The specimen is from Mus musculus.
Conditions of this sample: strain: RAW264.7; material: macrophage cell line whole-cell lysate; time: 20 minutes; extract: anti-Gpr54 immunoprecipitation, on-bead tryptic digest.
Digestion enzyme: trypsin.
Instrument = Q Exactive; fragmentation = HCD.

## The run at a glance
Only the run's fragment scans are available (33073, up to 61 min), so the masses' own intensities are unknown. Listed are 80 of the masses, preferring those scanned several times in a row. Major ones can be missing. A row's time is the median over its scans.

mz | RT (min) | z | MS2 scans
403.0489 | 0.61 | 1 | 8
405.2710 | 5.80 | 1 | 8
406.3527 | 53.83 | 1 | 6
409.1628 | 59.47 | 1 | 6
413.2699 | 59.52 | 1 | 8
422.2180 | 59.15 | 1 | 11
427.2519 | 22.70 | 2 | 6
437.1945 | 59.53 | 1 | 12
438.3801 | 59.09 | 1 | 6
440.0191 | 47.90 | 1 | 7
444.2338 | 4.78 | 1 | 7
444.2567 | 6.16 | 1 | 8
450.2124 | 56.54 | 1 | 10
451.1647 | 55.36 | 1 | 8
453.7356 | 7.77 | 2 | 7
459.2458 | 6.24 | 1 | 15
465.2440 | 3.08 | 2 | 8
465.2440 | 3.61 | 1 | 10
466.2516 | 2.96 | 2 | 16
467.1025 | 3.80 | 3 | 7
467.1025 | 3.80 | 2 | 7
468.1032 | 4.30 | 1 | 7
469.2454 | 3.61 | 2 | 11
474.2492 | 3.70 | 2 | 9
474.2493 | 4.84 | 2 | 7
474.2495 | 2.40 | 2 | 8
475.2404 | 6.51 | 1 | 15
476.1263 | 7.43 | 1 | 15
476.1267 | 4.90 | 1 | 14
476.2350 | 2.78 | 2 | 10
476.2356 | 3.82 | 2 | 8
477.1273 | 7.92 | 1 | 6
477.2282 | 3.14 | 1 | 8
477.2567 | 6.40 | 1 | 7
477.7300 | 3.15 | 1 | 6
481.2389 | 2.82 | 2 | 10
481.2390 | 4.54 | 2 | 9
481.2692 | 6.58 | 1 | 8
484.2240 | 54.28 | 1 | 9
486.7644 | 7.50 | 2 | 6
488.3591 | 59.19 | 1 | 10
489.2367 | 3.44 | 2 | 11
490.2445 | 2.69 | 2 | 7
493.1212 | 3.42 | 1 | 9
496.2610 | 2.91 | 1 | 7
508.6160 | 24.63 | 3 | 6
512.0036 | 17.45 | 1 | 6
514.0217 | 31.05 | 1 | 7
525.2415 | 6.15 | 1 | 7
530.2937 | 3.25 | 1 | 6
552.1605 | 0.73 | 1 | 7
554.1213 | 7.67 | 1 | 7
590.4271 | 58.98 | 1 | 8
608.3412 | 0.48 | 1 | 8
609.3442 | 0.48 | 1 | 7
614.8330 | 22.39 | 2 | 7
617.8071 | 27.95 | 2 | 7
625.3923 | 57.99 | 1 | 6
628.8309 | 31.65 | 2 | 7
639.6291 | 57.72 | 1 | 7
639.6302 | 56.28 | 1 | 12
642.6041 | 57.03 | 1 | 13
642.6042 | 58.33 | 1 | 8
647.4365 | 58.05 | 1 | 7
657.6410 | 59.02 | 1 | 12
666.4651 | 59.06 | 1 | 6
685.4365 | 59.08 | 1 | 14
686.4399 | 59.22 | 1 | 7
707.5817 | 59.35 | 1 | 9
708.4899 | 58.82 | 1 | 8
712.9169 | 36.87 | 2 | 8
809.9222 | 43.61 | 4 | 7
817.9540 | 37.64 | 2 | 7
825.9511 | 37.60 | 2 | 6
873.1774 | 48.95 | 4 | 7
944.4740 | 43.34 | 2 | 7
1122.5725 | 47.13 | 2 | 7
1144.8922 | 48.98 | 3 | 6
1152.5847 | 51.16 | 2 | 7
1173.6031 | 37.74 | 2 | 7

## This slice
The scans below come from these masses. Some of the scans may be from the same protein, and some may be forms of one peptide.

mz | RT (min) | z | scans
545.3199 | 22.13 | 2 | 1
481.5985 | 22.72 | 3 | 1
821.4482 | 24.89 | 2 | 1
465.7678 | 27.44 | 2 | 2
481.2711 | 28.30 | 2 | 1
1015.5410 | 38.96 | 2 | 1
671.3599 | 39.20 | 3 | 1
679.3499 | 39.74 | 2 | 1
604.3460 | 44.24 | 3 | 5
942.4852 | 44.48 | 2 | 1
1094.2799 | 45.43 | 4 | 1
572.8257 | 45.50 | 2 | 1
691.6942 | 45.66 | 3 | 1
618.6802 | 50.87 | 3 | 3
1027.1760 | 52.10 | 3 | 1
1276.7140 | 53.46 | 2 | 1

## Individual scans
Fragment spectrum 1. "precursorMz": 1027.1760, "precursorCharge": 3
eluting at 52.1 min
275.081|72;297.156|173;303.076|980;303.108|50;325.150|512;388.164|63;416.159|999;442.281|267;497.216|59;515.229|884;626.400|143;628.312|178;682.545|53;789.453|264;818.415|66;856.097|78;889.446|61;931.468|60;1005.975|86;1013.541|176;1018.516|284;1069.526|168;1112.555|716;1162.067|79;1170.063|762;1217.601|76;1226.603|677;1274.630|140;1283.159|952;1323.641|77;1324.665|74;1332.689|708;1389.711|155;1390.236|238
Assigned peaks:
y4 442.281
y6 +AL 626.400
y7 +Y 789.453
y9 +SH 1013.541
y16^2 1018.516
y18^2 +ST 1112.555
y19^2 +D 1170.063
y20^2 +I 1226.603
y21^2 +L 1283.159
y22^2 +V 1332.689
b2 +(fo)-NC(cam) 303.076
b3 +I 416.159
b4 +V 515.229
b5 +L 628.312
y20-18^2 1217.601
y21-17^2 1274.630
b4-18 497.216
a2 275.081
a3 388.164
Shortlist:
  (fo)-NC(cam)IVLIDSTPYRQWYESHYALPLGR: 40%

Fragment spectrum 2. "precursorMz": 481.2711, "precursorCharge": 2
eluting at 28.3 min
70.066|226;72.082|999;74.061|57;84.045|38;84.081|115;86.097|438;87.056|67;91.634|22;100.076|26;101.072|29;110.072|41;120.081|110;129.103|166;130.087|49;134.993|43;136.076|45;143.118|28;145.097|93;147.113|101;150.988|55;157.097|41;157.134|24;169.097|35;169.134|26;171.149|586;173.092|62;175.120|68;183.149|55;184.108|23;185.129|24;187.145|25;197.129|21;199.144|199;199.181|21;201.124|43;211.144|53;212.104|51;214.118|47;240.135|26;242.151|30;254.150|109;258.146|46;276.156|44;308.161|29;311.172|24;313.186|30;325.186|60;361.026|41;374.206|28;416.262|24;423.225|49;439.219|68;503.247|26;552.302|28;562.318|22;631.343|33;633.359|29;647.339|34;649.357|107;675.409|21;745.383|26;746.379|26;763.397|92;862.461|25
Assigned peaks: none made
Shortlist: no peptide assigned

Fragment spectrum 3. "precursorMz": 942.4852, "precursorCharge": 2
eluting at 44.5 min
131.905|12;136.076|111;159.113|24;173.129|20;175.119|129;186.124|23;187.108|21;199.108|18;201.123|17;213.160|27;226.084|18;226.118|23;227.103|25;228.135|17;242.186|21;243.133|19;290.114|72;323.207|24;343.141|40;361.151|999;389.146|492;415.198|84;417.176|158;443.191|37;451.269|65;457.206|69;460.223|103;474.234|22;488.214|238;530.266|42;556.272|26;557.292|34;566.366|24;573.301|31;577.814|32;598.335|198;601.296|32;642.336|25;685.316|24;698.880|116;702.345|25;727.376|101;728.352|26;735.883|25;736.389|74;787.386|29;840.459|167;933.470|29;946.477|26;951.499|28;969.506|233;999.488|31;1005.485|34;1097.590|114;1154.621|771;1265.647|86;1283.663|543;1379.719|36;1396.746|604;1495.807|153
Assigned peaks:
y1 +R 175.119
y3 +YL 451.269
y4 +F 598.335
y5 +E 727.376
y6 +L 840.459
y7 +E 969.506
y8 +K 1097.590
y9 +G 1154.621
y9^2 577.814
y10 +E 1283.663
y10^2 642.336
y11 +L 1396.746
y11^2 698.880
y12 +V 1495.807
b3 +AD(-h2o)G 226.084
b4 +Y 389.146
b5 +V 488.214
b6 +L 601.296
y7-18 951.499
y10-18 1265.647
y11-17 1379.719
a4 361.151
a6 573.301
precursor-18^2 933.470
int. GK 186.124
int. VL 213.160
int. LE 243.133
int. D(-h2o)GYV 417.176
Y immonium 136.076
Shortlist:
  AD(-h2o)GYVLEGKELEFYLR: 85%

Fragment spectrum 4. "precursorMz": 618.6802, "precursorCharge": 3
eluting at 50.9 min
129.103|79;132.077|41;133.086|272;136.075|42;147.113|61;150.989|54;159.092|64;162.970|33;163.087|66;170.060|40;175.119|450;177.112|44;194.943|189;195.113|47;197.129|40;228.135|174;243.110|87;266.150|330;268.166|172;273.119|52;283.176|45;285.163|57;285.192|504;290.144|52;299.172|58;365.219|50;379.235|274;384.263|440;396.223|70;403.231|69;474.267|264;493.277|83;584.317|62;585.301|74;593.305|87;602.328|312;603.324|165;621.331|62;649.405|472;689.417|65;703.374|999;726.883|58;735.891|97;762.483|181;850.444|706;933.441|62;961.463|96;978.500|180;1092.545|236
Assigned peaks:
y1 +R 175.119
y2 +D 290.144
y3 +L 403.231
y4 +A 474.267
y5 +Q 602.328
y6 +T 703.374
y7 +F 850.444
y8 +Q 978.500
y9 +N 1092.545
y10^2 +I 603.324
y13^2 +PPA 735.891
b2 +(carb)-LK 285.192
b3 +V 384.263
b6 +PPA 649.405
b7 +I 762.483
y2-17 273.119
y5-18 584.317
y5-17 585.301
y8-17 961.463
y13-18^2 726.883
b2-17 268.166
a1 129.103
int. PP 195.113
int. VP 197.129
int. IN 228.135
int. NQ 243.110
int. PPA 266.150
int. AIN 299.172
int. VPPA 365.219
int. PPAI 379.235
int. PAIN 396.223
int. PPAIN 493.277
Shortlist:
  (carb)-LKVPPAINQFTQALDR: 85%

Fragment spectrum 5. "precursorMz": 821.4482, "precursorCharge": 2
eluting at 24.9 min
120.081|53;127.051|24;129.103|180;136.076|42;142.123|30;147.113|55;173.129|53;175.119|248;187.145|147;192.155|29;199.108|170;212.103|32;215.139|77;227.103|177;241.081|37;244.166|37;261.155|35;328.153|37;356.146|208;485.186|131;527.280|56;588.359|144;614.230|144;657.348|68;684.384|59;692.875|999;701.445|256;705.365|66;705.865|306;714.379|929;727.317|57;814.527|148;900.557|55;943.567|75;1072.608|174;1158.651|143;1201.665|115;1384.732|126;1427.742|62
Assigned peaks:
y1 +R 175.119
y4 +NK(carb)K 588.359
y5 +L 701.445
y6 +I 814.527
y7 +E 943.567
y8 +E 1072.608
y9 +E 1201.665
y11 +PE 1427.742
y11^2 714.379
b2 +LT 215.139
y10-17^2 657.348
y11-18^2 705.365
y11-17^2 705.865
a2 187.145
int. TP 199.108
int. PE 227.103
int. TPE 328.153
int. PEE 356.146
int. PEEE 485.186
int. PEEEE 614.230
int. PEEEEI 727.317
Shortlist:
  LTPEEEEILNK(carb)KR: 55%
  LTPEEEEILNKK(carb)R: 30%
The fragments leave the site open.

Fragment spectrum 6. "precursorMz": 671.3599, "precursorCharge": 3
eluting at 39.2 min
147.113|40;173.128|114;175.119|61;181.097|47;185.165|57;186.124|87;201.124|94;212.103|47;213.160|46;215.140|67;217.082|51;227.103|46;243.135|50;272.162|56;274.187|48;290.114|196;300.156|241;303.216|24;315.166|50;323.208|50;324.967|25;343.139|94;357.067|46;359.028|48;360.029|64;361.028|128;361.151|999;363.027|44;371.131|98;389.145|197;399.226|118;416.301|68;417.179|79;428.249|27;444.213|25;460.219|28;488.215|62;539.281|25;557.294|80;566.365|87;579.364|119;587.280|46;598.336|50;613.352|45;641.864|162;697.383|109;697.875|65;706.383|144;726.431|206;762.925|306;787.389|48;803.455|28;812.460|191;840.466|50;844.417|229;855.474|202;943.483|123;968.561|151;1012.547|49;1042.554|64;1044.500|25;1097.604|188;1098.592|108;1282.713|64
Compared with scan 3, the neutral mass is about 128.10 Da heavier. Shared peaks include that scan's b4 and b5. Shifted by that mass: scan 3's y1 to 303.216 (y2 here), y3 to 579.364 (y4 here), y4 to 726.431 (y5 here), y5 to 855.474 (y6 here), y6 to 968.561 (y7 here).
Assigned peaks:
y1 +K 147.113
y2 +R 303.216
y3 +L 416.301
y4 +Y 579.364
y5 +F 726.431
y6 +E 855.474
y7 +L 968.561
y8 +E 1097.604
y9^2 +K 613.352
y10 +G 1282.713
y10^2 641.864
y11^2 +E 706.383
y12^2 +L 762.925
y13^2 +V 812.460
b4 389.145
b5 +V 488.215
b10 1044.500
y11-18^2 697.383
y11-17^2 697.875
y13-18^2 803.455
b4-18 371.131
a4 361.151
a5 460.219
int. LEG 300.156
int. EGK 315.166
int. VLEG 399.226
int. D(-h2o)GYV 417.179
int. LEGK 428.249
int. EGKE 444.213
Shortlist:
  AD(-h2o)GYVLEGKELEFYLRK: 85%

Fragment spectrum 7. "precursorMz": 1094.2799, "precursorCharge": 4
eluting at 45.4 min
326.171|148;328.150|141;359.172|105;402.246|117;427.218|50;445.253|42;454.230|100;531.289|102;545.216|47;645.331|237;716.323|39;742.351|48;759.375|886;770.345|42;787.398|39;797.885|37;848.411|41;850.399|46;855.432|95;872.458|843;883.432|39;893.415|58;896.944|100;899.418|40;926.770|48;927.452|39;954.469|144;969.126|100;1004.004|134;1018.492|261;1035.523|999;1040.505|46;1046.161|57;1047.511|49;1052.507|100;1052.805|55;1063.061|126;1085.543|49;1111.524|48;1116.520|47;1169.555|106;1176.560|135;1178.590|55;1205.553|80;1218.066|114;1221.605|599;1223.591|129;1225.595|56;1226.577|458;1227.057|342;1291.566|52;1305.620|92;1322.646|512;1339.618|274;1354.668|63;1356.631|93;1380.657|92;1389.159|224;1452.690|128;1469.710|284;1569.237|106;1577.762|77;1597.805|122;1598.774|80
Assigned peaks:
y3 +QVR 402.246
y4 +E 531.289
y5 +N 645.331
y6 +N 759.375
y7 +I 872.458
y8 +Y 1035.523
y9 +W 1221.605
y10 +T 1322.646
y11 +F 1469.710
y12 +Q 1597.805
b14^2 797.885
b16^2 +VV 896.944
b17^2 +D 954.469
b18^2 +V 1004.004
b19^2 +S 1047.511
b20^2 +Q 1111.524
b22^2 +DD 1226.577
b24^2 +PE 1339.618
b25^2 +V 1389.159
y6-17 742.351
y7-17 855.432
y8-17 1018.492
y10-17 1305.620
y11-17 1452.690
b22-17^2 1218.066
b25-17^2 1380.657
int. PEV 326.171
int. TPE 328.150
int. TPEV 427.218
int. PEVQ 454.230
Shortlist:
  DTLMISRTPEVTC(triox)VVVDVSQDDPEVQFTWYINNEQVR: 70%

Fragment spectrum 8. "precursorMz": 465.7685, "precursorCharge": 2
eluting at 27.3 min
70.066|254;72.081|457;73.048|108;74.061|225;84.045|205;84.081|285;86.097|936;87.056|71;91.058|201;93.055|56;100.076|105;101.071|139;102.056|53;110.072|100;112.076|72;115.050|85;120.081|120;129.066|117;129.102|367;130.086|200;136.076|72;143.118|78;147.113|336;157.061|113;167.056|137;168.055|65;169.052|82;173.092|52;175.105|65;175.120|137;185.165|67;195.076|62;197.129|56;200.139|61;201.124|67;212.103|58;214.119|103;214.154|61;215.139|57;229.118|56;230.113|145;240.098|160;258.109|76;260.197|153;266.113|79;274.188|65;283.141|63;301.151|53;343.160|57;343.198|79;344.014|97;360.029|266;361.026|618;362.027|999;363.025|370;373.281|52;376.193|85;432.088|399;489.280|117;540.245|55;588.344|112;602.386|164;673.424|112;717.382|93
Assigned peaks:
y1 +K 147.113
y2 +L 260.197
y3 +L 373.281
y5 +TQ 602.386
y6 +A 673.424
b1 +(fo)-Q 157.061
b2 +T 258.109
y1-18 129.102
y1-17 130.086
b2-18 240.098
b5-18 540.245
a1 129.066
a2 230.113
a3 301.151
int. TQL 343.198
T immonium 74.061
Q-17 immonium 84.045
K-17 immonium 84.081
L/I immonium 86.097
Q immonium 101.071
Shortlist:
  (fo)-QTATQLLK: 85%

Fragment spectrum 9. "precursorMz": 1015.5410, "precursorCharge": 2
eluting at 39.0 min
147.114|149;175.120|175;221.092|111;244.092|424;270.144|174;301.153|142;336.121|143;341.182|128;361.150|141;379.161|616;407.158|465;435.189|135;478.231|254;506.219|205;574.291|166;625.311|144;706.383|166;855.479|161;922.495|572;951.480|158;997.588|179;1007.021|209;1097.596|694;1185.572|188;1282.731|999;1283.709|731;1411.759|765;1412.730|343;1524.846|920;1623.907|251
Against scan 6, this peptide measures about 18.01 Da heavier. Shared peaks include scan 6's y1, y6, y8, y10 and y11^2. Shifted by that mass: scan 6's b4 to 407.158, b5 to 506.219.
Assigned peaks:
y1 +K 147.114
y6 855.479
y8 +EL 1097.596
y10 +GK 1282.731
y11 +E 1411.759
y11^2 706.383
y12 +L 1524.846
y13 +V 1623.907
y15^2 +GY 922.495
b3 +ADG 244.092
b4 +Y 407.158
b5 +V 506.219
a4 379.161
a5 478.231
precursor-17^2 1007.021
int. GY 221.092
int. DGY 336.121
int. DGYV 435.189
Shortlist:
  ADGYVLEGKELEFYLRK: 99%

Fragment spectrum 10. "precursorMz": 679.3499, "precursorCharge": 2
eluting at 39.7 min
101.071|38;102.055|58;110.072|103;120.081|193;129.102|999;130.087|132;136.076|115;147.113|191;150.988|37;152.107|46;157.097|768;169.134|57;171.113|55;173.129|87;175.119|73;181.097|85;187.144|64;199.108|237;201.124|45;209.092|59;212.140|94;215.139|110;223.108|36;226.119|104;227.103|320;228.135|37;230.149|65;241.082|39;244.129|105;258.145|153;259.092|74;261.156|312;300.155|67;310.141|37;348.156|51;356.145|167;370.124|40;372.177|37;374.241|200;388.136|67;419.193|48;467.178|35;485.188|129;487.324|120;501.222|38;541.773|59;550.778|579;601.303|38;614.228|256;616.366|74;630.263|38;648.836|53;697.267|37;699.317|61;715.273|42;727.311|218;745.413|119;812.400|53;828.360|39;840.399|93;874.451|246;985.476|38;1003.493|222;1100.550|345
Assigned peaks:
y1 +K 147.113
y2 +N 261.156
y3 +L 374.241
y4 +I 487.324
y5 +E 616.366
y6 +E 745.413
y7 +E 874.451
y8 +E 1003.493
y9 +P 1100.550
y9^2 550.778
y10^2 +T 601.303
b1 +(carb)-L 157.097
b2 +T 258.145
y1-17 130.087
y2-17 244.129
y8-18 985.476
y9-18^2 541.773
a1 129.102
a2 230.149
int. TP-28 171.113
int. TP-18 181.097
int. TP 199.108
int. PE-18 209.092
int. PE 227.103
int. LN 228.135
int. EE-18 241.082
int. EE 259.092
int. PEE 356.145
int. EEE-18 370.124
int. EEI 372.177
int. EEE 388.136
int. PEEE 485.188
int. EEEI 501.222
int. PEEEE 614.228
int. PEEEEI 727.311
E immonium 102.055
Shortlist:
  (carb)-LTPEEEEILNK: 85%

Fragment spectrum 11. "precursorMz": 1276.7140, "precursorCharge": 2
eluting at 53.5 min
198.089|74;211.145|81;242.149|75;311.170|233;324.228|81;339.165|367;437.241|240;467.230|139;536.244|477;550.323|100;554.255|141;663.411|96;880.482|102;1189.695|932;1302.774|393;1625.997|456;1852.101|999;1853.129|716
Assigned peaks:
y7 880.482
y10 +PVL 1189.695
y11 +I 1302.774
y14 +PLI 1625.997
y16 +PE 1852.101
b3 +(pyro)-QNL 339.165
b4 +Q 467.230
b5 +S 554.255
b5-18 536.244
a2 198.089
a3 311.170
int. PL 211.145
int. LQ 242.149
int. PLI 324.228
int. PEPL 437.241
int. PEPLI 550.323
int. PEPLII 663.411
Shortlist:
  (pyro)-QNLQSFPEPLIIPVLYLTNLTR: 90%

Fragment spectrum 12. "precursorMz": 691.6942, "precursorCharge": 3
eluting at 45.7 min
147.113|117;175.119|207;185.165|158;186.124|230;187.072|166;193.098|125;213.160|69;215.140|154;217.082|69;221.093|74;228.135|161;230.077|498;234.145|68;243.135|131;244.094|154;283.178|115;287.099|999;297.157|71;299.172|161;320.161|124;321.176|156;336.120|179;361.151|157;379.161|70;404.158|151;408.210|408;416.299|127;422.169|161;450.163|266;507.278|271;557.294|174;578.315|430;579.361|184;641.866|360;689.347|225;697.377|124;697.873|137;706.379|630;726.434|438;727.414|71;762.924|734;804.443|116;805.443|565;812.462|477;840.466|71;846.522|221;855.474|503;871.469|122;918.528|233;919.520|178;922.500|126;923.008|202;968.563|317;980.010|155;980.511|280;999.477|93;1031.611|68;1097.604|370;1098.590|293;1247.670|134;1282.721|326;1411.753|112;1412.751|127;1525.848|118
Compared with scan 9, the neutral mass is about 42.99 Da heavier. The peaks in common include that scan's y1, y6, y8, y10, y11, y11^2 and y15^2.
Assigned peaks:
y1 +K 147.113
y3 +LR 416.299
y4 +Y 579.361
y5 +F 726.434
y6 +E 855.474
y7 +L 968.563
y8 +E 1097.604
y10 +GK 1282.721
y10^2 641.866
y11 +E 1411.753
y11^2 706.379
y12^2 +L 762.924
y13^2 +V 812.462
y15^2 +GY 922.500
y16^2 +D 980.010
b2 +(carb)-AD 230.077
b3 +G 287.099
b4 +Y 450.163
y11-18^2 697.377
y11-17^2 697.873
a4 422.169
int. VL-28 185.165
int. GK 186.124
int. EG 187.072
int. GY-28 193.098
int. VL 213.160
int. LE-28 215.140
int. GY 221.093
int. LE 243.135
int. GYV 320.161
int. DGY 336.120
y15^2 isotope 923.008
y16^2 isotope 980.511
y11 isotope 1412.751
Shortlist:
  (carb)-ADGYVLEGKELEFYLRK: 85%

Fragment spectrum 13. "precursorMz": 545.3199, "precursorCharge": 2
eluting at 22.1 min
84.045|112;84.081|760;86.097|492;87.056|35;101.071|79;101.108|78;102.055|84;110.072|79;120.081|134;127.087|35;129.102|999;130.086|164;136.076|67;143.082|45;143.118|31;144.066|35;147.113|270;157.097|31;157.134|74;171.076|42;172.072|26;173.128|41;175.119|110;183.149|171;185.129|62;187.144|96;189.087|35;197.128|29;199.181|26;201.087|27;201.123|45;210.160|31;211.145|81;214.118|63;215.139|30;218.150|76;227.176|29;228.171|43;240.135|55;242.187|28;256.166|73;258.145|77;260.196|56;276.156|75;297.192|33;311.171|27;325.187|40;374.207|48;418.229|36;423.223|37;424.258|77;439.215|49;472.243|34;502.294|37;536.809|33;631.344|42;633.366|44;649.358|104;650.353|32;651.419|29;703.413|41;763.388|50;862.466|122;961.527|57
Assigned peaks: none made
Shortlist: no reliable match

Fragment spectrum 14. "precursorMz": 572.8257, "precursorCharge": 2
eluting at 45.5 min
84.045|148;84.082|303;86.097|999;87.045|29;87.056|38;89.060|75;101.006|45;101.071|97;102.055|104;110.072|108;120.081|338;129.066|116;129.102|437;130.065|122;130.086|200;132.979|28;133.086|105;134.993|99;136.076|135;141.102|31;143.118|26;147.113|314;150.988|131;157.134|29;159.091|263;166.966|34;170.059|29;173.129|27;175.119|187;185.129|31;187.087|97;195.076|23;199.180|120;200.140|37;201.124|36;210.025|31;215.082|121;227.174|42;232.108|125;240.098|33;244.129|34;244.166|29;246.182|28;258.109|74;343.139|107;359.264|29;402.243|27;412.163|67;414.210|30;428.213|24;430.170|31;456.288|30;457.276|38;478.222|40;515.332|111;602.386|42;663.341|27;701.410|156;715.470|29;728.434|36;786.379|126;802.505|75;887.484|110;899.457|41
Assigned peaks:
y1 +K 147.113
y2 +V 246.182
y3 +L 359.264
y5 +KD 602.386
y6 +L 715.470
y7 +S 802.505
b1 +(fo)-W 215.082
b2 +Q 343.139
b3 +S 430.170
b6 +LKD 786.379
b7 +L 899.457
y1-18 129.102
y1-17 130.086
y4-18 456.288
y8-17^2 457.276
b3-18 412.163
a1 187.087
Q-17 immonium 84.045
K-17 immonium 84.082
L/I immonium 86.097
Q immonium 101.071
W immonium 159.091
Shortlist:
  (fo)-WQSLKDLVK: 90%

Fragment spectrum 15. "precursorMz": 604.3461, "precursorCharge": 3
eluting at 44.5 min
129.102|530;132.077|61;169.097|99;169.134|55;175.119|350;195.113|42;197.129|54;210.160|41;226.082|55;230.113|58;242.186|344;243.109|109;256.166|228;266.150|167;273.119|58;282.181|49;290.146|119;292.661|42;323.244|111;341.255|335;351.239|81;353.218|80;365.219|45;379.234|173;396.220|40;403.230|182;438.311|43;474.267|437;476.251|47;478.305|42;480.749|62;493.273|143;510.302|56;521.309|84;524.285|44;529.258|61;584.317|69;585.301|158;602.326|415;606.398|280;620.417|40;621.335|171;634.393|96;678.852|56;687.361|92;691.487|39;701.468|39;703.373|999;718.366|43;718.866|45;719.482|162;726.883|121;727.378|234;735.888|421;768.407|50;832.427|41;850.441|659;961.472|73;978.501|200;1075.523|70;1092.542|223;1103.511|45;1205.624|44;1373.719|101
Against scan 4, this peptide measures about 43.00 Da lighter. The peaks in common include that scan's y3, y4, y5, y6, y7, y8, y9 and y13^2. Moved by the same mass: scan 4's b2 to 242.186, b3 to 341.255, b6 to 606.398, b7 to 719.482.
Assigned peaks:
y1 +R 175.119
y2 +D 290.146
y3 +L 403.230
y4 +A 474.267
y5 +Q 602.326
y6 +T 703.373
y7 +F 850.441
y8 +Q 978.501
y9 +N 1092.542
y10 +I 1205.624
y12 +PA 1373.719
y12^2 687.361
y13^2 +P 735.888
b2 +LK 242.186
b3 +V 341.255
b4 +P 438.311
b6 +PA 606.398
b7 +I 719.482
y2-17 273.119
y5-18 584.317
y5-17 585.301
y5-18^2 292.661
y7-18 832.427
y8-17 961.472
y8-18^2 480.749
y9-17 1075.523
y12-17^2 678.852
y13-18^2 726.883
y13-17^2 727.378
b3-18 323.244
b7-18 701.468
b7-18^2 351.239
a7 691.487
int. PA 169.097
int. VP-28 169.134
int. PP 195.113
int. VP 197.129
int. TQ 230.113
int. NQ 243.109
int. PPA 266.150
int. PAI 282.181
int. VPPA 365.219
int. PPAI 379.234
int. PAINQ 524.285
int. PPAINQ 621.335
Shortlist:
  LKVPPAINQFTQALDR: 99%

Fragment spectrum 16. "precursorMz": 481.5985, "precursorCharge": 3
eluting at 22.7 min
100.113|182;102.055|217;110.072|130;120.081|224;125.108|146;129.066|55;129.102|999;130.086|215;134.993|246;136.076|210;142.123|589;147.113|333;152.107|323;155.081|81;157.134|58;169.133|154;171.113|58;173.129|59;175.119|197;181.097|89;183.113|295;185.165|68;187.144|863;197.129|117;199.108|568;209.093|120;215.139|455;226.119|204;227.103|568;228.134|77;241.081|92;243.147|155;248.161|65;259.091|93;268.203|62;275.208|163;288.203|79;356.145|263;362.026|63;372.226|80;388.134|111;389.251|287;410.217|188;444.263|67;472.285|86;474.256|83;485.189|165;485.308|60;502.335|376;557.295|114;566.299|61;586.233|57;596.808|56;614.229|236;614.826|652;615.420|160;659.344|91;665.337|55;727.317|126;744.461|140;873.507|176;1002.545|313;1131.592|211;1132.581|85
Assigned peaks:
y1 +K 147.113
y2 +K 275.208
y3 +N 389.251
y4 +L 502.335
y5 +I 615.420
y6 +E 744.461
y7 +E 873.507
y8 +E 1002.545
y9 +E 1131.592
y9^2 566.299
y10^2 +P 614.826
y10^3 410.217
b2 +LT 215.139
y1-18 129.102
y1-17 130.086
y3-17 372.226
y4-17 485.308
y9-18^2 557.295
b2-18 197.129
a2 187.144
int. PEE 356.145
int. EEE 388.134
int. PEEE 485.189
int. PEEEE 614.229
int. PEEEEI 727.317
E immonium 102.055
Shortlist:
  LTPEEEEILNKK: 99%

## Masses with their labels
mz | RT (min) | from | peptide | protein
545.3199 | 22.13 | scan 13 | unknown | -
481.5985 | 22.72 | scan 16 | LTPEEEEILNKK | Rps8
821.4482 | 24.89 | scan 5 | LTPEEEEILNK(carb)KR (site uncertain) | Rps8
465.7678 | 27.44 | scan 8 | (fo)-QTATQLLK | Rpl7a
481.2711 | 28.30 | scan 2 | unknown | -
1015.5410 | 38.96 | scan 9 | ADGYVLEGKELEFYLRK | Rps8
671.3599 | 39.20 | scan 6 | AD(-h2o)GYVLEGKELEFYLRK | Rps8
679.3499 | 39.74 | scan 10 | (carb)-LTPEEEEILNK | Rps8
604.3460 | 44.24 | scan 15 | LKVPPAINQFTQALDR | Rpl7a
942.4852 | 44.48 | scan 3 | AD(-h2o)GYVLEGKELEFYLR | Rps8
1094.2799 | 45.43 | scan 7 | DTLMISRTPEVTC(triox)VVVDVSQDDPEVQFTWYINNEQVR (uncertain) | -
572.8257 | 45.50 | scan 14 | (fo)-WQSLKDLVK | Hnrnpm
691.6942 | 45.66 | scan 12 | (carb)-ADGYVLEGKELEFYLRK | Rps8
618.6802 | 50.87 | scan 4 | (carb)-LKVPPAINQFTQALDR | Rpl7a
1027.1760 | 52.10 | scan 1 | (fo)-NC(cam)IVLIDSTPYRQWYESHYALPLGR (only a guess) | Rps8, if the peptide is right
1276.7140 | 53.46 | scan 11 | (pyro)-QNLQSFPEPLIIPVLYLTNLTR | Baz1a

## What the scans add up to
- Scans 3, 5, 6, 9, 10, 12 and 16: 5 peptides of Small ribosomal subunit protein eS8 (Rps8, P62242). These scans cover residues 129-141 and 185-201 of its 208 residues. Scan 1 may belong here too.
- Scans 4, 8 and 15: 2 peptides of Large ribosomal subunit protein eL8 (Rpl7a, P12970). These scans cover residues 74-97 of its 266 residues.